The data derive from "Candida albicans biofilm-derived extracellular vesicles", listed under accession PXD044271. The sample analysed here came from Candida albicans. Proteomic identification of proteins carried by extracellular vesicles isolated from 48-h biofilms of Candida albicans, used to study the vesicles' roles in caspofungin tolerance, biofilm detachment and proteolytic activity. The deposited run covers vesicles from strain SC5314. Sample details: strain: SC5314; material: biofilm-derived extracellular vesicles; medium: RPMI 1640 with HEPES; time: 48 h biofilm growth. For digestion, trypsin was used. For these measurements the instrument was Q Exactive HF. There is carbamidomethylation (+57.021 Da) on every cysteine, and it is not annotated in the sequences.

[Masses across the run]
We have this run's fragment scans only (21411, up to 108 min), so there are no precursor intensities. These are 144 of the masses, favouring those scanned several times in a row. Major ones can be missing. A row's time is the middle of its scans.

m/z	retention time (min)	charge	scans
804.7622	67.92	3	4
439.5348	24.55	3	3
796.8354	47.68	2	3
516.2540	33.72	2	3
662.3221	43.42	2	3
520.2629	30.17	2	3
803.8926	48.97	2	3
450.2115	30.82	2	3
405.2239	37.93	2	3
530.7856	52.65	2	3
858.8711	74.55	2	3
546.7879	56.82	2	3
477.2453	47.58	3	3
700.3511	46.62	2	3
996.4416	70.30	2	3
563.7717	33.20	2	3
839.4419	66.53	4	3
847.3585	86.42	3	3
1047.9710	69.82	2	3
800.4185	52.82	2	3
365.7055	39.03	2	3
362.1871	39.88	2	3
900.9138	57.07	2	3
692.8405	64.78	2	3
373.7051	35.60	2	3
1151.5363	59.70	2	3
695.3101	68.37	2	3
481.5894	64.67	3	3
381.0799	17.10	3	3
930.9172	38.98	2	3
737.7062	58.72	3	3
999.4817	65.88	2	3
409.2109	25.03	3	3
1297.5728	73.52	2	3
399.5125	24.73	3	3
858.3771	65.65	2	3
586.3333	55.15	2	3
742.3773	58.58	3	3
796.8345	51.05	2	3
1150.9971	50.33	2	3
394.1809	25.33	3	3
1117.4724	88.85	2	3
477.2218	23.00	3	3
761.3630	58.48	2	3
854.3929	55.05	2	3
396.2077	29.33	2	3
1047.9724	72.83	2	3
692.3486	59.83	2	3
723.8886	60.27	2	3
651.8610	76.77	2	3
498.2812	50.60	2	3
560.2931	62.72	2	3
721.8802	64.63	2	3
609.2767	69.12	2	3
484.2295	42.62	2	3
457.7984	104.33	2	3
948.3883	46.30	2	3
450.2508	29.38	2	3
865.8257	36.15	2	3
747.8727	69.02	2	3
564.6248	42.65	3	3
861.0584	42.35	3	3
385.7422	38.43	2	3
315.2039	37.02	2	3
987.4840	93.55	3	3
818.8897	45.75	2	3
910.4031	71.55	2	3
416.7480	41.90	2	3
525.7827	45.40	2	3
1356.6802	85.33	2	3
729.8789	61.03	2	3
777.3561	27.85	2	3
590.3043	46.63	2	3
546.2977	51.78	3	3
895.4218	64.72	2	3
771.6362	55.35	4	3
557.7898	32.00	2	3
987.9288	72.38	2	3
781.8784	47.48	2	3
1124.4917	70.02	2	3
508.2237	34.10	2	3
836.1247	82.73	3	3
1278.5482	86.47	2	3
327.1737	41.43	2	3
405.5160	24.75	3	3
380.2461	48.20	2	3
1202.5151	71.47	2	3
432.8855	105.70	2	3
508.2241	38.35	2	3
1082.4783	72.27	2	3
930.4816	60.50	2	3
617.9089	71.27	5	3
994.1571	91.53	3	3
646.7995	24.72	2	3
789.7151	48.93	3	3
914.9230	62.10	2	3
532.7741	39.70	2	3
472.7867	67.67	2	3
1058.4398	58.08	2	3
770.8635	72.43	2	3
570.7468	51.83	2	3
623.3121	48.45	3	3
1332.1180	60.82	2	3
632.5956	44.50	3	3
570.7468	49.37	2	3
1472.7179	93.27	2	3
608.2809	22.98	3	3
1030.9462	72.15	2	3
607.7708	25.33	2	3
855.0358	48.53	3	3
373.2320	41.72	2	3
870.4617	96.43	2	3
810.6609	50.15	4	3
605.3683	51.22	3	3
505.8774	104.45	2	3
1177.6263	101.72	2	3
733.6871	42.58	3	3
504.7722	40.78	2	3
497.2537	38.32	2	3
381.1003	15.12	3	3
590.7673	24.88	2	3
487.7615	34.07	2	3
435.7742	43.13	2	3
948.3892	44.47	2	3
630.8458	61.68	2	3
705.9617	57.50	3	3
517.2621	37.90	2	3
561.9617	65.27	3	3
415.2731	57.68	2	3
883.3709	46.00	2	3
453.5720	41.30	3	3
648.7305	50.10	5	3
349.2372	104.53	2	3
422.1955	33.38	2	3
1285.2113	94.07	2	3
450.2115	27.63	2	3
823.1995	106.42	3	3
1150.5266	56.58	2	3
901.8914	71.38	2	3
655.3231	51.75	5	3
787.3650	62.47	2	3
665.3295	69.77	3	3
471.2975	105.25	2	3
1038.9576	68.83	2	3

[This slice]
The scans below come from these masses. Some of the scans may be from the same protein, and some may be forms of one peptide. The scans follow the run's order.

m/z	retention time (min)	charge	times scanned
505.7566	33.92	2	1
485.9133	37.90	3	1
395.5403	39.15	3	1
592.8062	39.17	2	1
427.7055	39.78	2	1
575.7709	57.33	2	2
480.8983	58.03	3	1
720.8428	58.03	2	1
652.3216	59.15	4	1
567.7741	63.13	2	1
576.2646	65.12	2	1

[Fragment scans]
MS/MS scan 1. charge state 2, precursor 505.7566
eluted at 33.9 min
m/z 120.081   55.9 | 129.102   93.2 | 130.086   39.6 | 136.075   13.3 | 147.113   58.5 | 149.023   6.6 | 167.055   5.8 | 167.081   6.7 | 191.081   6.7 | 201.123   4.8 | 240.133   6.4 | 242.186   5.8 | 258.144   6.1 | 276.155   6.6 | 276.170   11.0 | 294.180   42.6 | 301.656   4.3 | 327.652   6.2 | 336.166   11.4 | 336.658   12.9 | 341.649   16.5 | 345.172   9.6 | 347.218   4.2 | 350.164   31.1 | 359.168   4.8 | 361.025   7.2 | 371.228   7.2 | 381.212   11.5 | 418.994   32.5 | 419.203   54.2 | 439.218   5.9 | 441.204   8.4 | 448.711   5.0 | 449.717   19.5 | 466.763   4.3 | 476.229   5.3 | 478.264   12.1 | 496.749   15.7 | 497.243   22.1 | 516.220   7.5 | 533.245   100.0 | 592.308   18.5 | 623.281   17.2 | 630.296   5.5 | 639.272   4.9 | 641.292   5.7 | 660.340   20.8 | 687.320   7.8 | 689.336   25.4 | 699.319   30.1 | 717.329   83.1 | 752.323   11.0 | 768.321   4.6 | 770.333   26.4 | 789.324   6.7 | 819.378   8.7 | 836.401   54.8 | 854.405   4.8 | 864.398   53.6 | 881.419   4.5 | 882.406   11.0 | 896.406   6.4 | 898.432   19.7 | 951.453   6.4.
Interpretation: RFDNPSFK
Est. probability: 99%
Other possibilities: none
Labelled peaks:
m/z 120.081   55.9 "F immonium" | 129.102   93.2 "y1-H2O" | 130.086   39.6 "y1-NH3" | 136.075   13.3 "none" | 147.113   58.5 "y1" | 149.023   6.6 "none" | 167.055   5.8 "none" | 167.081   6.7 "none" | 191.081   6.7 "none" | 201.123   4.8 "none" | 240.133   6.4 "none" | 242.186   5.8 "none" | 258.144   6.1 "none" | 276.155   6.6 "none" | 276.170   11.0 "y2-H2O" | 294.180   42.6 "y2" | 301.656   4.3 "none" | 327.652   6.2 "none" | 336.166   11.4 "none" | 336.658   12.9 "none" | 341.649   16.5 "none" | 345.172   9.6 "none" | 347.218   4.2 "none" | 350.164   31.1 "b6-H2O(2+)" | 359.168   4.8 "b6(2+)" | 361.025   7.2 "none" | 371.228   7.2 "none" | 381.212   11.5 "y3" | 418.994   32.5 "none" | 419.203   54.2 "b3" | 439.218   5.9 "none" | 441.204   8.4 "none" | 448.711   5.0 "none" | 449.717   19.5 "none" | 466.763   4.3 "none" | 476.229   5.3 "none" | 478.264   12.1 "y4" | 496.749   15.7 "precursor-H2O(2+)" | 497.243   22.1 "precursor-NH3(2+)" | 516.220   7.5 "b4-NH3" | 533.245   100.0 "b4" | 592.308   18.5 "y5" | 623.281   17.2 "none" | 630.296   5.5 "b5" | 639.272   4.9 "none" | 641.292   5.7 "none" | 660.340   20.8 "none" | 687.320   7.8 "none" | 689.336   25.4 "a6" | 699.319   30.1 "b6-H2O" | 717.329   83.1 "b6" | 752.323   11.0 "none" | 768.321   4.6 "none" | 770.333   26.4 "none" | 789.324   6.7 "none" | 819.378   8.7 "none" | 836.401   54.8 "a7" | 854.405   4.8 "y7" | 864.398   53.6 "b7" | 881.419   4.5 "none" | 882.406   11.0 "none" | 896.406   6.4 "none" | 898.432   19.7 "none" | 951.453   6.4 "none".

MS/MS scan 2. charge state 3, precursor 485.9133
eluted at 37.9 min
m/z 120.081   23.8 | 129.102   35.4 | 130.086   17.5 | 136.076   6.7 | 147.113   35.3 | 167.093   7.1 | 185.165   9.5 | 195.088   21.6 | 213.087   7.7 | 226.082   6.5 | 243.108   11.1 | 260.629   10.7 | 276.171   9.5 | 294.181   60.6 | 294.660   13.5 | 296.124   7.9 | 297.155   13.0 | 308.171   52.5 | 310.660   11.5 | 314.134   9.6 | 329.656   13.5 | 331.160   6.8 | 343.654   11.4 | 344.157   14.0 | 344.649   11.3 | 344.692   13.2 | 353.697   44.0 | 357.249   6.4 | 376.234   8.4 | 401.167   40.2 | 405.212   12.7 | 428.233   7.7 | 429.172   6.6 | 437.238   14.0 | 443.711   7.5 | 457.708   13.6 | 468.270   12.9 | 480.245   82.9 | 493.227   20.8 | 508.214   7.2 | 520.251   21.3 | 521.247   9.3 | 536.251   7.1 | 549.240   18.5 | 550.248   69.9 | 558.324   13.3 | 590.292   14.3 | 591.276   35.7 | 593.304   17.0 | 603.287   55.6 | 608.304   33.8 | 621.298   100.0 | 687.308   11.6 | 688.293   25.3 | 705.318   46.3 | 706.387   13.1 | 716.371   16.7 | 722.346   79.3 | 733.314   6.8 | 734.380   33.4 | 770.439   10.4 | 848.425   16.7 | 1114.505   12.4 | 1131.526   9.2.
Interpretation: DRGGYHDIANPLK
Est. probability: 90%
Other possibilities: none
Labelled peaks:
m/z 120.081   23.8 "none" | 129.102   35.4 "y1-H2O" | 130.086   17.5 "y1-NH3" | 136.076   6.7 "Y immonium" | 147.113   35.3 "y1" | 167.093   7.1 "none" | 185.165   9.5 "none" | 195.088   21.6 "none" | 213.087   7.7 "none" | 226.082   6.5 "none" | 243.108   11.1 "none" | 260.629   10.7 "none" | 276.171   9.5 "none" | 294.181   60.6 "none" | 294.660   13.5 "none" | 296.124   7.9 "none" | 297.155   13.0 "none" | 308.171   52.5 "none" | 310.660   11.5 "none" | 314.134   9.6 "none" | 329.656   13.5 "none" | 331.160   6.8 "none" | 343.654   11.4 "b6(2+)" | 344.157   14.0 "none" | 344.649   11.3 "none" | 344.692   13.2 "none" | 353.697   44.0 "none" | 357.249   6.4 "y3" | 376.234   8.4 "none" | 401.167   40.2 "b7(2+)" | 405.212   12.7 "none" | 428.233   7.7 "none" | 429.172   6.6 "none" | 437.238   14.0 "none" | 443.711   7.5 "none" | 457.708   13.6 "b8(2+)" | 468.270   12.9 "none" | 480.245   82.9 "precursor-NH3(3+)" | 493.227   20.8 "b9(2+)" | 508.214   7.2 "none" | 520.251   21.3 "none" | 521.247   9.3 "a5" | 536.251   7.1 "none" | 549.240   18.5 "b5" | 550.248   69.9 "b10(2+)" | 558.324   13.3 "none" | 590.292   14.3 "none" | 591.276   35.7 "none" | 593.304   17.0 "none" | 603.287   55.6 "none" | 608.304   33.8 "none" | 621.298   100.0 "none" | 687.308   11.6 "none" | 688.293   25.3 "none" | 705.318   46.3 "none" | 706.387   13.1 "none" | 716.371   16.7 "none" | 722.346   79.3 "none" | 733.314   6.8 "none" | 734.380   33.4 "none" | 770.439   10.4 "y7" | 848.425   16.7 "none" | 1114.505   12.4 "none" | 1131.526   9.2 "none".

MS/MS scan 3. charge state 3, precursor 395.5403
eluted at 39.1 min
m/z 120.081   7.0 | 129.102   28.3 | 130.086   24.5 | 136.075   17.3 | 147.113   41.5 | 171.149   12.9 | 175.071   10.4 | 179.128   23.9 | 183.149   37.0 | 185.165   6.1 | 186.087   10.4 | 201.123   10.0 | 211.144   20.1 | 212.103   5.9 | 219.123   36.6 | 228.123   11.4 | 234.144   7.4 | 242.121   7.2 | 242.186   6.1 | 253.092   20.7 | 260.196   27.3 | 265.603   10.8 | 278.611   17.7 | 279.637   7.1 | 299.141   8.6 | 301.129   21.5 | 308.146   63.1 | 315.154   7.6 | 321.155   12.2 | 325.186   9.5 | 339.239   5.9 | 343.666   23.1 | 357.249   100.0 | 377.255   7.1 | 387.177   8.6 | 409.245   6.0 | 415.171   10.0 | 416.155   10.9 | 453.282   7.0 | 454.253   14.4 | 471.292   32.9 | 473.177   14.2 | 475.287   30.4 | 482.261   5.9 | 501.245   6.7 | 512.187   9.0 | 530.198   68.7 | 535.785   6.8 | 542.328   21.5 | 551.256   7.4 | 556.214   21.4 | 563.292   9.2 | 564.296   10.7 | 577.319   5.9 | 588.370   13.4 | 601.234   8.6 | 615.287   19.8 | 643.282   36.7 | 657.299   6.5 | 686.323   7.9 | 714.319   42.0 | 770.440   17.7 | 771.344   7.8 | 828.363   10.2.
Against scan 2, the neutral mass is about 271.12 Da lighter. Shared peaks include that scan's y1, y3 and y7. Shifted by that mass, divided by the ion's charge: that scan's b7(2+) to 265.603 (b5(2+) here).
Interpretation: GGYHDIANPLK
Est. probability: 99%
Other possibilities: none
Labelled peaks:
m/z 120.081   7.0 "none" | 129.102   28.3 "y1-H2O" | 130.086   24.5 "y1-NH3" | 136.075   17.3 "Y immonium" | 147.113   41.5 "y1" | 171.149   12.9 "none" | 175.071   10.4 "none" | 179.128   23.9 "y3(2+)" | 183.149   37.0 "int. PL-CO" | 185.165   6.1 "none" | 186.087   10.4 "int. AN" | 201.123   10.0 "none" | 211.144   20.1 "int. PL" | 212.103   5.9 "int. NP" | 219.123   36.6 "none" | 228.123   11.4 "none" | 234.144   7.4 "none" | 242.121   7.2 "none" | 242.186   6.1 "y2-H2O" | 253.092   20.7 "int. HD" | 260.196   27.3 "y2" | 265.603   10.8 "b5(2+)" | 278.611   17.7 "none" | 279.637   7.1 "none" | 299.141   8.6 "none" | 301.129   21.5 "int. YH" | 308.146   63.1 "none" | 315.154   7.6 "none" | 321.155   12.2 "none" | 325.186   9.5 "int. NPL" | 339.239   5.9 "y3-H2O" | 343.666   23.1 "none" | 357.249   100.0 "y3" | 377.255   7.1 "none" | 387.177   8.6 "a4" | 409.245   6.0 "none" | 415.171   10.0 "b4" | 416.155   10.9 "int. YHD" | 453.282   7.0 "y4-H2O" | 454.253   14.4 "y8(2+)" | 471.292   32.9 "y4" | 473.177   14.2 "int. GYHD" | 475.287   30.4 "none" | 482.261   5.9 "none" | 501.245   6.7 "none" | 512.187   9.0 "b5-H2O" | 530.198   68.7 "b5" | 535.785   6.8 "y9(2+)" | 542.328   21.5 "y5" | 551.256   7.4 "none" | 556.214   21.4 "none" | 563.292   9.2 "none" | 564.296   10.7 "y10(2+)" | 577.319   5.9 "none" | 588.370   13.4 "none" | 601.234   8.6 "none" | 615.287   19.8 "a6" | 643.282   36.7 "b6" | 657.299   6.5 "none" | 686.323   7.9 "a7" | 714.319   42.0 "b7" | 770.440   17.7 "y7" | 771.344   7.8 "none" | 828.363   10.2 "b8".

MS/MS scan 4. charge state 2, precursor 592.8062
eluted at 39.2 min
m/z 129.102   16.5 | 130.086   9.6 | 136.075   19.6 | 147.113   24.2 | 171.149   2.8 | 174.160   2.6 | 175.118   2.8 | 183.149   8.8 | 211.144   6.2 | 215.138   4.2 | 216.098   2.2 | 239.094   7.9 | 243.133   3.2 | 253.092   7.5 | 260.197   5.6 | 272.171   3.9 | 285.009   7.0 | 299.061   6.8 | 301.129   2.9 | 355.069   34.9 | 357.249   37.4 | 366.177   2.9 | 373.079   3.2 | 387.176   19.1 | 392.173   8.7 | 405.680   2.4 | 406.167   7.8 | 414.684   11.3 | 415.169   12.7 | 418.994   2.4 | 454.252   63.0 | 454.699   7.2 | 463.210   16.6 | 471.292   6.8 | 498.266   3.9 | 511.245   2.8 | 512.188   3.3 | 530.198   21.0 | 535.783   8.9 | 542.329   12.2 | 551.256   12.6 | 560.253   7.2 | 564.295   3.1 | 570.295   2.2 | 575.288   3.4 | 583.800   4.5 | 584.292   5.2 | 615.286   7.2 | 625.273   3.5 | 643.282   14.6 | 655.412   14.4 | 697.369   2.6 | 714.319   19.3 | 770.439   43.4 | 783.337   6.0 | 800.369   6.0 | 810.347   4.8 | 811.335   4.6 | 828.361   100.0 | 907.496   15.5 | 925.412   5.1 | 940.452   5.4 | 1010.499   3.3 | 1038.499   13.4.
The same neutral mass as scan 3, at another charge and at about the same time. Shared peaks include scan 3's y2, y3, y4, y5, y7, y8(2+), y9(2+) and y10(2+).
Interpretation: GGYHDIANPLK
Est. probability: 99%
Other possibilities: none
Labelled peaks:
m/z 129.102   16.5 "y1-H2O" | 130.086   9.6 "y1-NH3" | 136.075   19.6 "Y immonium" | 147.113   24.2 "y1" | 171.149   2.8 "none" | 174.160   2.6 "none" | 175.118   2.8 "none" | 183.149   8.8 "int. PL-CO" | 211.144   6.2 "int. PL" | 215.138   4.2 "none" | 216.098   2.2 "none" | 239.094   7.9 "none" | 243.133   3.2 "none" | 253.092   7.5 "int. HD" | 260.197   5.6 "y2" | 272.171   3.9 "none" | 285.009   7.0 "none" | 299.061   6.8 "none" | 301.129   2.9 "int. YH" | 355.069   34.9 "none" | 357.249   37.4 "y3" | 366.177   2.9 "int. HDI" | 373.079   3.2 "none" | 387.176   19.1 "a4" | 392.173   8.7 "none" | 405.680   2.4 "b8-H2O(2+)" | 406.167   7.8 "b8-NH3(2+)" | 414.684   11.3 "b8(2+)" | 415.169   12.7 "b4" | 418.994   2.4 "none" | 454.252   63.0 "y8(2+)" | 454.699   7.2 "b9-NH3(2+)" | 463.210   16.6 "b9(2+)" | 471.292   6.8 "y4" | 498.266   3.9 "none" | 511.245   2.8 "none" | 512.188   3.3 "b5-H2O" | 530.198   21.0 "b5" | 535.783   8.9 "y9(2+)" | 542.329   12.2 "y5" | 551.256   12.6 "none" | 560.253   7.2 "none" | 564.295   3.1 "y10(2+)" | 570.295   2.2 "none" | 575.288   3.4 "none" | 583.800   4.5 "precursor-H2O(2+)" | 584.292   5.2 "precursor-NH3(2+)" | 615.286   7.2 "a6" | 625.273   3.5 "b6-H2O" | 643.282   14.6 "b6" | 655.412   14.4 "y6" | 697.369   2.6 "none" | 714.319   19.3 "b7" | 770.439   43.4 "y7" | 783.337   6.0 "none" | 800.369   6.0 "a8" | 810.347   4.8 "b8-H2O" | 811.335   4.6 "b8-NH3" | 828.361   100.0 "b8" | 907.496   15.5 "y8" | 925.412   5.1 "b9" | 940.452   5.4 "none" | 1010.499   3.3 "a10" | 1038.499   13.4 "b10".

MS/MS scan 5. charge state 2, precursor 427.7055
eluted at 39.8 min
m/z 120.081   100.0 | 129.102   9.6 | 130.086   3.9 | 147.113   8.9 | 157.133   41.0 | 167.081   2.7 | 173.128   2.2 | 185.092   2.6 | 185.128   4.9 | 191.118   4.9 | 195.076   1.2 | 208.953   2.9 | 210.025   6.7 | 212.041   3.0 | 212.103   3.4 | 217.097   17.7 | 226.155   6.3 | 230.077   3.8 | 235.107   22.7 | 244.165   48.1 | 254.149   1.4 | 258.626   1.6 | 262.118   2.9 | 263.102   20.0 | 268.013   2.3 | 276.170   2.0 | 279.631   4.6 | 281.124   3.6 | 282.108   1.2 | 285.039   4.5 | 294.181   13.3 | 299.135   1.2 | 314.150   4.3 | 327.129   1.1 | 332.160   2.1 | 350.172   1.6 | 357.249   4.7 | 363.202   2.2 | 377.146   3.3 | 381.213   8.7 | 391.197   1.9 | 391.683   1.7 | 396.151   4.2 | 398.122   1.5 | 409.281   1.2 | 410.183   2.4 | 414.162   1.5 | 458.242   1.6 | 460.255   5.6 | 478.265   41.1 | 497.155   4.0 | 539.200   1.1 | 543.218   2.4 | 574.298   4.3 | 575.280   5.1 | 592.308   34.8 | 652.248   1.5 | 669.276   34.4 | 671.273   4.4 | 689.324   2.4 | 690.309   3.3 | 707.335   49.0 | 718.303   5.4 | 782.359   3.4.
Relative to scan 1, the neutral mass is about 156.10 Da lighter. Shared peaks include scan 1's y1, y2, y3, y4 and y5. Shifted by that mass: that scan's b3 to 263.102 (b2 here), b4 to 377.146 (b3 here).
Interpretation: FDNPSFK
Est. probability: 99%
Other possibilities: none
Labelled peaks:
m/z 120.081   100.0 "F immonium" | 129.102   9.6 "y1-H2O" | 130.086   3.9 "y1-NH3" | 147.113   8.9 "y1" | 157.133   41.0 "none" | 167.081   2.7 "int. PS-H2O" | 173.128   2.2 "none" | 185.092   2.6 "int. PS" | 185.128   4.9 "none" | 191.118   4.9 "none" | 195.076   1.2 "none" | 208.953   2.9 "none" | 210.025   6.7 "none" | 212.041   3.0 "none" | 212.103   3.4 "int. NP" | 217.097   17.7 "none" | 226.155   6.3 "none" | 230.077   3.8 "int. DN" | 235.107   22.7 "a2" | 244.165   48.1 "none" | 254.149   1.4 "none" | 258.626   1.6 "none" | 262.118   2.9 "none" | 263.102   20.0 "b2" | 268.013   2.3 "none" | 276.170   2.0 "y2-H2O" | 279.631   4.6 "none" | 281.124   3.6 "int. NPS-H2O" | 282.108   1.2 "none" | 285.039   4.5 "none" | 294.181   13.3 "y2" | 299.135   1.2 "int. NPS" | 314.150   4.3 "int. PSF-H2O" | 327.129   1.1 "int. DNP" | 332.160   2.1 "int. PSF" | 350.172   1.6 "none" | 357.249   4.7 "none" | 363.202   2.2 "y3-H2O" | 377.146   3.3 "b3" | 381.213   8.7 "y3" | 391.197   1.9 "none" | 391.683   1.7 "none" | 396.151   4.2 "none" | 398.122   1.5 "none" | 409.281   1.2 "none" | 410.183   2.4 "none" | 414.162   1.5 "int. DNPS" | 458.242   1.6 "none" | 460.255   5.6 "y4-H2O" | 478.265   41.1 "y4" | 497.155   4.0 "none" | 539.200   1.1 "none" | 543.218   2.4 "b5-H2O" | 574.298   4.3 "y5-H2O" | 575.280   5.1 "y5-NH3" | 592.308   34.8 "y5" | 652.248   1.5 "none" | 669.276   34.4 "none" | 671.273   4.4 "none" | 689.324   2.4 "y6-H2O" | 690.309   3.3 "y6-NH3" | 707.335   49.0 "y6" | 718.303   5.4 "none" | 782.359   3.4 "none".

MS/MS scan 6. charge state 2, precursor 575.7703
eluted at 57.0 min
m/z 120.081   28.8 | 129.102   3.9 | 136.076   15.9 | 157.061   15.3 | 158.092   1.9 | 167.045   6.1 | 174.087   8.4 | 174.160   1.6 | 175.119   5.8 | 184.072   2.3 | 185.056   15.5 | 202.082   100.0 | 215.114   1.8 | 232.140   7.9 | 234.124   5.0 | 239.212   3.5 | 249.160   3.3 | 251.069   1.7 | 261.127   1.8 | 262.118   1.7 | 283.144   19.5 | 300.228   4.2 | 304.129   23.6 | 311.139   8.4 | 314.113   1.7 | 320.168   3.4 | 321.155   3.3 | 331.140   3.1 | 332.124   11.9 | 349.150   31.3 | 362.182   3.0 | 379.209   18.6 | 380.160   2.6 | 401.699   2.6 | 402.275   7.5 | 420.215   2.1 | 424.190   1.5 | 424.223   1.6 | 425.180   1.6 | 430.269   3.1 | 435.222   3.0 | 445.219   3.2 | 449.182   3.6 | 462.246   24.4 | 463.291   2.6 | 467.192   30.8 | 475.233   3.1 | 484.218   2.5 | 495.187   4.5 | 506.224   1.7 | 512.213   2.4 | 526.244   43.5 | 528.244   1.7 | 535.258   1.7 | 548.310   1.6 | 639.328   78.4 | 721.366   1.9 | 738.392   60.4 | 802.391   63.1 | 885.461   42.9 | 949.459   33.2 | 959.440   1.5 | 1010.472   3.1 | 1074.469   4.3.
Interpretation: SNFYIM(ox)FGR
Est. probability: 99%
Other possibilities: none
Labelled peaks:
m/z 120.081   28.8 "F immonium" | 129.102   3.9 "none" | 136.076   15.9 "Y immonium" | 157.061   15.3 "none" | 158.092   1.9 "y1-NH3" | 167.045   6.1 "none" | 174.087   8.4 "a2" | 174.160   1.6 "none" | 175.119   5.8 "y1" | 184.072   2.3 "b2-H2O" | 185.056   15.5 "b2-NH3" | 202.082   100.0 "b2" | 215.114   1.8 "y2-NH3" | 232.140   7.9 "y2" | 234.124   5.0 "int. NF-CO" | 239.212   3.5 "none" | 249.160   3.3 "none" | 251.069   1.7 "none" | 261.127   1.8 "int. IM(ox)" | 262.118   1.7 "int. NF" | 283.144   19.5 "int. FY-CO" | 300.228   4.2 "none" | 304.129   23.6 "none" | 311.139   8.4 "int. FY" | 314.113   1.7 "none" | 320.168   3.4 "y5(2+)" | 321.155   3.3 "a3" | 331.140   3.1 "b3-H2O" | 332.124   11.9 "b3-NH3" | 349.150   31.3 "b3" | 362.182   3.0 "y3-NH3" | 379.209   18.6 "y3" | 380.160   2.6 "none" | 401.699   2.6 "y6(2+)" | 402.275   7.5 "none" | 420.215   2.1 "none" | 424.190   1.5 "int. YIM(ox)" | 424.223   1.6 "int. FYI" | 425.180   1.6 "int. NFY" | 430.269   3.1 "none" | 435.222   3.0 "none" | 445.219   3.2 "none" | 449.182   3.6 "none" | 462.246   24.4 "y4-CH4SO" | 463.291   2.6 "none" | 467.192   30.8 "none" | 475.233   3.1 "y7(2+)" | 484.218   2.5 "a4" | 495.187   4.5 "b4-NH3" | 506.224   1.7 "none" | 512.213   2.4 "b4" | 526.244   43.5 "y4" | 528.244   1.7 "none" | 535.258   1.7 "none" | 548.310   1.6 "none" | 639.328   78.4 "y5" | 721.366   1.9 "none" | 738.392   60.4 "y6-CH4SO" | 802.391   63.1 "y6" | 885.461   42.9 "y7-CH4SO" | 949.459   33.2 "y7" | 959.440   1.5 "none" | 1010.472   3.1 "none" | 1074.469   4.3 "none".

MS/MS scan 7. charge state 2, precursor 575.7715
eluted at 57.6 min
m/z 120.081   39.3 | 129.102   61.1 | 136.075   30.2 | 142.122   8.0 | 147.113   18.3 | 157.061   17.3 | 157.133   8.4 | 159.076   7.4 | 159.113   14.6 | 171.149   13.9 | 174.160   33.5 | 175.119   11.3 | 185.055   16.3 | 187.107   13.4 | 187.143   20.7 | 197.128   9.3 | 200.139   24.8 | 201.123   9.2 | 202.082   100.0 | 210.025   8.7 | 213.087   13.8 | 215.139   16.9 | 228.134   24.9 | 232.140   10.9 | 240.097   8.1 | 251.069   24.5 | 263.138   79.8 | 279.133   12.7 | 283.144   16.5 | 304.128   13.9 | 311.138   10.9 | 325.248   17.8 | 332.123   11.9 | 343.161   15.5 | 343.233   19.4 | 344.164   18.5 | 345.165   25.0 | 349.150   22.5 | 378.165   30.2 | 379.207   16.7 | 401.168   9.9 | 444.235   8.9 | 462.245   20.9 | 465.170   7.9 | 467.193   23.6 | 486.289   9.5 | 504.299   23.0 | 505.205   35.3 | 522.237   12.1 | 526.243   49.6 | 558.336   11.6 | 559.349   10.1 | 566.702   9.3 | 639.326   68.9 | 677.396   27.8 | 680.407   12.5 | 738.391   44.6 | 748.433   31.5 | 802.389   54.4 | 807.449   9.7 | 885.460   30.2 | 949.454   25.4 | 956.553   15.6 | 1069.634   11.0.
Same precursor as scan 6. The peaks in common include scan 6's b3, y1, y2, y3, y4, y5, y6 and y7.
Interpretation: SNFYIM(ox)FGR
Est. probability: 99%
Other possibilities: none
Labelled peaks:
m/z 120.081   39.3 "F immonium" | 129.102   61.1 "none" | 136.075   30.2 "Y immonium" | 142.122   8.0 "none" | 147.113   18.3 "none" | 157.061   17.3 "none" | 157.133   8.4 "none" | 159.076   7.4 "none" | 159.113   14.6 "none" | 171.149   13.9 "none" | 174.160   33.5 "none" | 175.119   11.3 "y1" | 185.055   16.3 "b2-NH3" | 187.107   13.4 "none" | 187.143   20.7 "none" | 197.128   9.3 "none" | 200.139   24.8 "none" | 201.123   9.2 "none" | 202.082   100.0 "b2" | 210.025   8.7 "none" | 213.087   13.8 "none" | 215.139   16.9 "none" | 228.134   24.9 "none" | 232.140   10.9 "y2" | 240.097   8.1 "none" | 251.069   24.5 "none" | 263.138   79.8 "none" | 279.133   12.7 "none" | 283.144   16.5 "none" | 304.128   13.9 "none" | 311.138   10.9 "none" | 325.248   17.8 "none" | 332.123   11.9 "b3-NH3" | 343.161   15.5 "none" | 343.233   19.4 "none" | 344.164   18.5 "none" | 345.165   25.0 "none" | 349.150   22.5 "b3" | 378.165   30.2 "none" | 379.207   16.7 "y3" | 401.168   9.9 "none" | 444.235   8.9 "none" | 462.245   20.9 "y4-CH4SO" | 465.170   7.9 "none" | 467.193   23.6 "none" | 486.289   9.5 "none" | 504.299   23.0 "none" | 505.205   35.3 "none" | 522.237   12.1 "none" | 526.243   49.6 "y4" | 558.336   11.6 "none" | 559.349   10.1 "none" | 566.702   9.3 "none" | 639.326   68.9 "y5" | 677.396   27.8 "none" | 680.407   12.5 "none" | 738.391   44.6 "y6-CH4SO" | 748.433   31.5 "none" | 802.389   54.4 "y6" | 807.449   9.7 "none" | 885.460   30.2 "y7-CH4SO" | 949.454   25.4 "y7" | 956.553   15.6 "none" | 1069.634   11.0 "none".
Further peaks fit a co-eluting peptide: ITSVEQIYLHSLPVK/3 at m/z 576.33, with y1 (147.113), b2 (215.139), y3 (343.233), y6 (680.407), y8 (956.553), y9 (1069.634)

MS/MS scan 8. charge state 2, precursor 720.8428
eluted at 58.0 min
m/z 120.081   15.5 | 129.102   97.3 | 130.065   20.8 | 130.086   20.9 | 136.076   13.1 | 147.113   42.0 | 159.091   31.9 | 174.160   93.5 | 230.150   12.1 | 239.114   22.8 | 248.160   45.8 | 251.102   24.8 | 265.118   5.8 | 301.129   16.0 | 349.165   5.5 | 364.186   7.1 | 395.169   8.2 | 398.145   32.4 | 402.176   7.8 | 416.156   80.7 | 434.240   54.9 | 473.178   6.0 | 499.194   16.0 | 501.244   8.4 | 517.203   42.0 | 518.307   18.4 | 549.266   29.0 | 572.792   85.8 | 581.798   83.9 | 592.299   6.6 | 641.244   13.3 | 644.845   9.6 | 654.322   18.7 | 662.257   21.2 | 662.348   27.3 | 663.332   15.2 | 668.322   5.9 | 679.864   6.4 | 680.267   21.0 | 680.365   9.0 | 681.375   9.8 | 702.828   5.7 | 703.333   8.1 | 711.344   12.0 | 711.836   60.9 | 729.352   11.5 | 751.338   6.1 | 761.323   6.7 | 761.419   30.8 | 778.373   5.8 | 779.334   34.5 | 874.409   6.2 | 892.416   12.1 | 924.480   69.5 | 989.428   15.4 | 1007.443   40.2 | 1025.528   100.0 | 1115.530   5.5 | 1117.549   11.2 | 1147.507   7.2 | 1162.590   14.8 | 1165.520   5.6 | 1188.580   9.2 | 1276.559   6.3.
Interpretation: DYHTYVIDWTK
Est. probability: 99%
Other possibilities: none
Labelled peaks:
m/z 120.081   15.5 "none" | 129.102   97.3 "y1-H2O" | 130.065   20.8 "none" | 130.086   20.9 "y1-NH3" | 136.076   13.1 "Y immonium" | 147.113   42.0 "y1" | 159.091   31.9 "W immonium" | 174.160   93.5 "none" | 230.150   12.1 "y2-H2O" | 239.114   22.8 "int. HT" | 248.160   45.8 "y2" | 251.102   24.8 "a2" | 265.118   5.8 "int. TY" | 301.129   16.0 "int. YH" | 349.165   5.5 "none" | 364.186   7.1 "int. TYV" | 395.169   8.2 "none" | 398.145   32.4 "b3-H2O" | 402.176   7.8 "int. YHT" | 416.156   80.7 "b3" | 434.240   54.9 "y3" | 473.178   6.0 "none" | 499.194   16.0 "b4-H2O" | 501.244   8.4 "int. HTYV" | 517.203   42.0 "b4" | 518.307   18.4 "none" | 549.266   29.0 "y4" | 572.792   85.8 "y9-H2O(2+)" | 581.798   83.9 "y9(2+)" | 592.299   6.6 "none" | 641.244   13.3 "none" | 644.845   9.6 "none" | 654.322   18.7 "y10-H2O(2+)" | 662.257   21.2 "b5-H2O" | 662.348   27.3 "y5" | 663.332   15.2 "y10(2+)" | 668.322   5.9 "none" | 679.864   6.4 "none" | 680.267   21.0 "b5" | 680.365   9.0 "none" | 681.375   9.8 "none" | 702.828   5.7 "none" | 703.333   8.1 "none" | 711.344   12.0 "none" | 711.836   60.9 "precursor-H2O(2+)" | 729.352   11.5 "none" | 751.338   6.1 "a6" | 761.323   6.7 "b6-H2O" | 761.419   30.8 "y6" | 778.373   5.8 "none" | 779.334   34.5 "b6" | 874.409   6.2 "b7-H2O" | 892.416   12.1 "b7" | 924.480   69.5 "y7" | 989.428   15.4 "b8-H2O" | 1007.443   40.2 "b8" | 1025.528   100.0 "y8" | 1115.530   5.5 "none" | 1117.549   11.2 "none" | 1147.507   7.2 "none" | 1162.590   14.8 "y9" | 1165.520   5.6 "none" | 1188.580   9.2 "none" | 1276.559   6.3 "b10-H2O".

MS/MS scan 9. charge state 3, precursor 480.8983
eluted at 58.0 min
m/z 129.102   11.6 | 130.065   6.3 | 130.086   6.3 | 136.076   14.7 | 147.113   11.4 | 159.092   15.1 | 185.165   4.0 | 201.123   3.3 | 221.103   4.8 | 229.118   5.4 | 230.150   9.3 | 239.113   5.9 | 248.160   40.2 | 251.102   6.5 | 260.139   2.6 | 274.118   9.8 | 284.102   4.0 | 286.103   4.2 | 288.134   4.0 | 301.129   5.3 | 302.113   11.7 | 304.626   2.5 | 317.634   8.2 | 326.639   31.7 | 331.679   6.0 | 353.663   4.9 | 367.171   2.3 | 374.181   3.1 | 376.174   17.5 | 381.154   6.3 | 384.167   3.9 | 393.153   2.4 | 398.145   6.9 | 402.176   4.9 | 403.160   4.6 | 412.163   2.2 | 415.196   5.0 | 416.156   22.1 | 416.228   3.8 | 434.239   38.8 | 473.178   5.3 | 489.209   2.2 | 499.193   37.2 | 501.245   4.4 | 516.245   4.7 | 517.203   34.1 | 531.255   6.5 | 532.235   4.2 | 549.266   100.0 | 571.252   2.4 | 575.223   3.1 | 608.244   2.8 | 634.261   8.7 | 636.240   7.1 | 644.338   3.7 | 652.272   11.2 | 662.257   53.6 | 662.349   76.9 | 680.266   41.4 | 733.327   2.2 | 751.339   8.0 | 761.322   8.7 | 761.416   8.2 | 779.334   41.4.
The same neutral mass as scan 8, in a different charge state and at about the same time. Recurring here: that scan's b5, b6, y1, y2, y3, y4, y5 and y6.
Interpretation: DYHTYVIDWTK
Est. probability: 99%
Other possibilities: none
Labelled peaks:
m/z 129.102   11.6 "y1-H2O" | 130.065   6.3 "none" | 130.086   6.3 "y1-NH3" | 136.076   14.7 "Y immonium" | 147.113   11.4 "y1" | 159.092   15.1 "W immonium" | 185.165   4.0 "none" | 201.123   3.3 "int. ID-CO" | 221.103   4.8 "int. HT-H2O" | 229.118   5.4 "int. ID" | 230.150   9.3 "y2-H2O" | 239.113   5.9 "int. HT" | 248.160   40.2 "y2" | 251.102   6.5 "a2" | 260.139   2.6 "int. WT-CO" | 274.118   9.8 "int. DW-CO" | 284.102   4.0 "none" | 286.103   4.2 "none" | 288.134   4.0 "int. WT" | 301.129   5.3 "int. YH" | 302.113   11.7 "int. DW" | 304.626   2.5 "none" | 317.634   8.2 "none" | 326.639   31.7 "none" | 331.679   6.0 "y5(2+)" | 353.663   4.9 "none" | 367.171   2.3 "none" | 374.181   3.1 "none" | 376.174   17.5 "none" | 381.154   6.3 "none" | 384.167   3.9 "int. YHT-H2O" | 393.153   2.4 "none" | 398.145   6.9 "b3-H2O" | 402.176   4.9 "int. YHT" | 403.160   4.6 "int. DWT" | 412.163   2.2 "none" | 415.196   5.0 "int. IDW" | 416.156   22.1 "b3" | 416.228   3.8 "y3-H2O" | 434.239   38.8 "y3" | 473.178   5.3 "none" | 489.209   2.2 "a4" | 499.193   37.2 "b4-H2O" | 501.245   4.4 "int. HTYV" | 516.245   4.7 "int. IDWT" | 517.203   34.1 "b4" | 531.255   6.5 "y4-H2O" | 532.235   4.2 "y4-NH3" | 549.266   100.0 "y4" | 571.252   2.4 "none" | 575.223   3.1 "none" | 608.244   2.8 "none" | 634.261   8.7 "none" | 636.240   7.1 "none" | 644.338   3.7 "y5-H2O" | 652.272   11.2 "a5" | 662.257   53.6 "b5-H2O" | 662.349   76.9 "y5" | 680.266   41.4 "b5" | 733.327   2.2 "none" | 751.339   8.0 "a6" | 761.322   8.7 "b6-H2O" | 761.416   8.2 "y6" | 779.334   41.4 "b6".

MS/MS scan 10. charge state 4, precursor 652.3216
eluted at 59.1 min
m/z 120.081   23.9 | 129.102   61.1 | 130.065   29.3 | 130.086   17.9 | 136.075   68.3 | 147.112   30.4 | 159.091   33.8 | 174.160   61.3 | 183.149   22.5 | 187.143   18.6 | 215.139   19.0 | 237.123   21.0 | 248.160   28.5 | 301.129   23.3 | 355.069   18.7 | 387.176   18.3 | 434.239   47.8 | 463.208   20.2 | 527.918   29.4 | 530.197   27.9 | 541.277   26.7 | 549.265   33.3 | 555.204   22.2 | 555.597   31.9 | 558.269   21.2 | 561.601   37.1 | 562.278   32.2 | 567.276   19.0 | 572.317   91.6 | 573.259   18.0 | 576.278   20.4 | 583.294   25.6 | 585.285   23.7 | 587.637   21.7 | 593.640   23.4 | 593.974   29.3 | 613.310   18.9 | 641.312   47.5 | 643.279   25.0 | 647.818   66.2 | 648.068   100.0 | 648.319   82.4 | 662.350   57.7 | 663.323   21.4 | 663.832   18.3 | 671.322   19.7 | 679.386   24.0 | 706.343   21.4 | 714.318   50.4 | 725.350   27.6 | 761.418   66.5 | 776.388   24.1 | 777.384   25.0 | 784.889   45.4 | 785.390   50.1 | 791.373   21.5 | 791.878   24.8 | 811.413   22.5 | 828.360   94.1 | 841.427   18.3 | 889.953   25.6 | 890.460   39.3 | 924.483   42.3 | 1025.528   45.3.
Against scan 9, the neutral mass is about 1165.58 Da heavier. The peaks in common include that scan's y1, y2, y3, y4, y5 and y6.
Interpretation: GGYHDIANPLKDYHTYVIDWTK
Est. probability: 99%
Other possibilities: none
Labelled peaks:
m/z 120.081   23.9 "none" | 129.102   61.1 "y1-H2O" | 130.065   29.3 "none" | 130.086   17.9 "y1-NH3" | 136.075   68.3 "Y immonium" | 147.112   30.4 "y1" | 159.091   33.8 "W immonium" | 174.160   61.3 "none" | 183.149   22.5 "none" | 187.143   18.6 "none" | 215.139   19.0 "none" | 237.123   21.0 "none" | 248.160   28.5 "y2" | 301.129   23.3 "int. YH" | 355.069   18.7 "none" | 387.176   18.3 "none" | 434.239   47.8 "y3" | 463.208   20.2 "b9(2+)" | 527.918   29.4 "b14(3+)" | 530.197   27.9 "b5" | 541.277   26.7 "none" | 549.265   33.3 "y4" | 555.204   22.2 "none" | 555.597   31.9 "none" | 558.269   21.2 "none" | 561.601   37.1 "b15(3+)" | 562.278   32.2 "none" | 567.276   19.0 "none" | 572.317   91.6 "none" | 573.259   18.0 "none" | 576.278   20.4 "none" | 583.294   25.6 "none" | 585.285   23.7 "none" | 587.637   21.7 "none" | 593.640   23.4 "y14(3+)" | 593.974   29.3 "y14(3+) 13C" | 613.310   18.9 "none" | 641.312   47.5 "b12(2+)" | 643.279   25.0 "b6" | 647.818   66.2 "precursor-H2O(4+)" | 648.068   100.0 "precursor-NH3(4+)" | 648.319   82.4 "precursor-NH3(4+) 13C" | 662.350   57.7 "y5" | 663.323   21.4 "y10(2+)" | 663.832   18.3 "none" | 671.322   19.7 "none" | 679.386   24.0 "none" | 706.343   21.4 "none" | 714.318   50.4 "b7" | 725.350   27.6 "none" | 761.418   66.5 "y6" | 776.388   24.1 "none" | 777.384   25.0 "none" | 784.889   45.4 "y12(2+)" | 785.390   50.1 "y12(2+) 13C" | 791.373   21.5 "b14(2+)" | 791.878   24.8 "b14(2+) 13C" | 811.413   22.5 "none" | 828.360   94.1 "b8" | 841.427   18.3 "y13(2+)" | 889.953   25.6 "y14(2+)" | 890.460   39.3 "y14(2+) 13C" | 924.483   42.3 "y7" | 1025.528   45.3 "y8".

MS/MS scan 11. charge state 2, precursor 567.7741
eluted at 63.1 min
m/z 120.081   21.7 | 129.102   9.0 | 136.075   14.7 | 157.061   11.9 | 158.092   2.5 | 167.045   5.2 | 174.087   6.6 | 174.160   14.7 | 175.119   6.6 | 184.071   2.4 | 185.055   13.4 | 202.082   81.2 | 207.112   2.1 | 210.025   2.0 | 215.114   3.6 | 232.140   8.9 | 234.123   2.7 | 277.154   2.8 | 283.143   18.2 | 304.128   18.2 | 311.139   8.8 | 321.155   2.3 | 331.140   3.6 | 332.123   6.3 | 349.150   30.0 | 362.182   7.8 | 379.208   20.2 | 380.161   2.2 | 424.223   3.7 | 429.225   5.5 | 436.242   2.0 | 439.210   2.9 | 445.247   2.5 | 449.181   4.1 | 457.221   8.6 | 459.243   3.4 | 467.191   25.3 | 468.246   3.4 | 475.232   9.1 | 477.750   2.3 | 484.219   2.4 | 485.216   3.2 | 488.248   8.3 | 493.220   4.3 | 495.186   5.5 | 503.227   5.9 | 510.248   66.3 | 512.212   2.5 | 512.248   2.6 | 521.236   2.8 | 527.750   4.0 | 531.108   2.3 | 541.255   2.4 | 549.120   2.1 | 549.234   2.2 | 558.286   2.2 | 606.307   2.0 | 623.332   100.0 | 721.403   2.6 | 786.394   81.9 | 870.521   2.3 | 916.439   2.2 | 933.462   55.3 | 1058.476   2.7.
Compared with scan 6, this peptide measures about 15.99 Da lighter. Recurring here: that scan's b2, b3, b4, y1, y2 and y3. Moved by the same mass: scan 6's y4 to 510.248, y5 to 623.332, y6 to 786.394, y7 to 933.462.
Interpretation: SNFYIMFGR
Est. probability: 99%
Other possibilities: none
Labelled peaks:
m/z 120.081   21.7 "F immonium" | 129.102   9.0 "none" | 136.075   14.7 "Y immonium" | 157.061   11.9 "none" | 158.092   2.5 "y1-NH3" | 167.045   5.2 "none" | 174.087   6.6 "a2" | 174.160   14.7 "none" | 175.119   6.6 "y1" | 184.071   2.4 "b2-H2O" | 185.055   13.4 "b2-NH3" | 202.082   81.2 "b2" | 207.112   2.1 "none" | 210.025   2.0 "none" | 215.114   3.6 "y2-NH3" | 232.140   8.9 "y2" | 234.123   2.7 "none" | 277.154   2.8 "int. YI" | 283.143   18.2 "int. FY-CO" | 304.128   18.2 "none" | 311.139   8.8 "int. FY" | 321.155   2.3 "a3" | 331.140   3.6 "b3-H2O" | 332.123   6.3 "b3-NH3" | 349.150   30.0 "b3" | 362.182   7.8 "y3-NH3" | 379.208   20.2 "y3" | 380.161   2.2 "none" | 424.223   3.7 "int. FYI" | 429.225   5.5 "none" | 436.242   2.0 "none" | 439.210   2.9 "none" | 445.247   2.5 "none" | 449.181   4.1 "none" | 457.221   8.6 "none" | 459.243   3.4 "none" | 467.191   25.3 "none" | 468.246   3.4 "none" | 475.232   9.1 "none" | 477.750   2.3 "none" | 484.219   2.4 "a4" | 485.216   3.2 "none" | 488.248   8.3 "none" | 493.220   4.3 "y4-NH3" | 495.186   5.5 "b4-NH3" | 503.227   5.9 "none" | 510.248   66.3 "y4" | 512.212   2.5 "b4" | 512.248   2.6 "none" | 521.236   2.8 "none" | 527.750   4.0 "none" | 531.108   2.3 "none" | 541.255   2.4 "none" | 549.120   2.1 "none" | 549.234   2.2 "none" | 558.286   2.2 "none" | 606.307   2.0 "y5-NH3" | 623.332   100.0 "y5" | 721.403   2.6 "none" | 786.394   81.9 "y6" | 870.521   2.3 "none" | 916.439   2.2 "y7-NH3" | 933.462   55.3 "y7" | 1058.476   2.7 "none".

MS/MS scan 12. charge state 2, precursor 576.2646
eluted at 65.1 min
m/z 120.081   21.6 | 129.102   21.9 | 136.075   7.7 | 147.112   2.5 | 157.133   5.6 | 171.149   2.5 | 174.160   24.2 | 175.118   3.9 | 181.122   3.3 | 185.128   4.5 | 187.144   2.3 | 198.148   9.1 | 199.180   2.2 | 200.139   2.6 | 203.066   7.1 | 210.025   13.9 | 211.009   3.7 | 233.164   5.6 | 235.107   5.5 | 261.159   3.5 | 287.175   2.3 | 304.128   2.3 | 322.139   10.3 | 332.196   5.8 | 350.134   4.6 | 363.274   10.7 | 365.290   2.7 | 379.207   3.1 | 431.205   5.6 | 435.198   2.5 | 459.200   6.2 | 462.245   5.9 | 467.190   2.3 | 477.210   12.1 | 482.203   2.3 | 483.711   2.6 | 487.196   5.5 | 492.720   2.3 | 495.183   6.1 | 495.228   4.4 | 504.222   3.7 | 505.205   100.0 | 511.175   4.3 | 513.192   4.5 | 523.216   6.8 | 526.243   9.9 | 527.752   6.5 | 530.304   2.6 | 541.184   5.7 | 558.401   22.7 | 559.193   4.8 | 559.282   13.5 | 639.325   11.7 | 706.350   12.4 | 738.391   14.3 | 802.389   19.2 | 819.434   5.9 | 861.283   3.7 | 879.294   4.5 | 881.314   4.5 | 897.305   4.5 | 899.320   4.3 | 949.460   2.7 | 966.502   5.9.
Relative to scan 7, this peptide measures about 0.99 Da heavier. The peaks in common include scan 7's y1, y3, y4, y5, y6 and y7. Shifted by that mass: scan 7's b2 to 203.066, b3 to 350.134.
Interpretation: SN(deam)FYIM(ox)FGR
Est. probability: 98%
Other possibilities: none
Labelled peaks:
m/z 120.081   21.6 "F immonium" | 129.102   21.9 "none" | 136.075   7.7 "Y immonium" | 147.112   2.5 "none" | 157.133   5.6 "none" | 171.149   2.5 "none" | 174.160   24.2 "none" | 175.118   3.9 "y1" | 181.122   3.3 "none" | 185.128   4.5 "none" | 187.144   2.3 "none" | 198.148   9.1 "none" | 199.180   2.2 "none" | 200.139   2.6 "none" | 203.066   7.1 "b2" | 210.025   13.9 "none" | 211.009   3.7 "none" | 233.164   5.6 "none" | 235.107   5.5 "none" | 261.159   3.5 "none" | 287.175   2.3 "none" | 304.128   2.3 "none" | 322.139   10.3 "a3" | 332.196   5.8 "none" | 350.134   4.6 "b3" | 363.274   10.7 "none" | 365.290   2.7 "none" | 379.207   3.1 "y3" | 431.205   5.6 "none" | 435.198   2.5 "none" | 459.200   6.2 "none" | 462.245   5.9 "y4-CH4SO" | 467.190   2.3 "none" | 477.210   12.1 "none" | 482.203   2.3 "none" | 483.711   2.6 "none" | 487.196   5.5 "none" | 492.720   2.3 "none" | 495.183   6.1 "b4-H2O" | 495.228   4.4 "none" | 504.222   3.7 "none" | 505.205   100.0 "none" | 511.175   4.3 "none" | 513.192   4.5 "b4" | 523.216   6.8 "none" | 526.243   9.9 "y4" | 527.752   6.5 "none" | 530.304   2.6 "none" | 541.184   5.7 "none" | 558.401   22.7 "none" | 559.193   4.8 "none" | 559.282   13.5 "none" | 639.325   11.7 "y5" | 706.350   12.4 "none" | 738.391   14.3 "y6-CH4SO" | 802.389   19.2 "y6" | 819.434   5.9 "none" | 861.283   3.7 "none" | 879.294   4.5 "none" | 881.314   4.5 "none" | 897.305   4.5 "none" | 899.320   4.3 "none" | 949.460   2.7 "y7" | 966.502   5.9 "none".

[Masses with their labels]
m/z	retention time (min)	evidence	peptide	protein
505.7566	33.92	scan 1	RFDNPSFK	CRH11
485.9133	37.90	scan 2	DRGGYHDIANPLK	CRH11
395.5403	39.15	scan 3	GGYHDIANPLK	CRH11
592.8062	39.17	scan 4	GGYHDIANPLK	CRH11
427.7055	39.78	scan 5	FDNPSFK	CRH11
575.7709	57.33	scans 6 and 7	SNFYIM(ox)FGR	CRH11
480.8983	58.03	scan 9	DYHTYVIDWTK	CRH11
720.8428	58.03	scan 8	DYHTYVIDWTK	CRH11
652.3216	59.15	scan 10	GGYHDIANPLKDYHTYVIDWTK	CRH11
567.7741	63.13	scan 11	SNFYIMFGR	CRH11
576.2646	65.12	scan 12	SN(deam)FYIM(ox)FGR	CRH11

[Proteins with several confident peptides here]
- Scans 1, 2, 3, 4, 5, 6, 7, 8, 9, 10, 11 and 12: 7 peptides of Crh-like protein CRH11 (CRH11, Q5AFA2). These scans cover residues 77-93 and 146-169 of its 453 residues.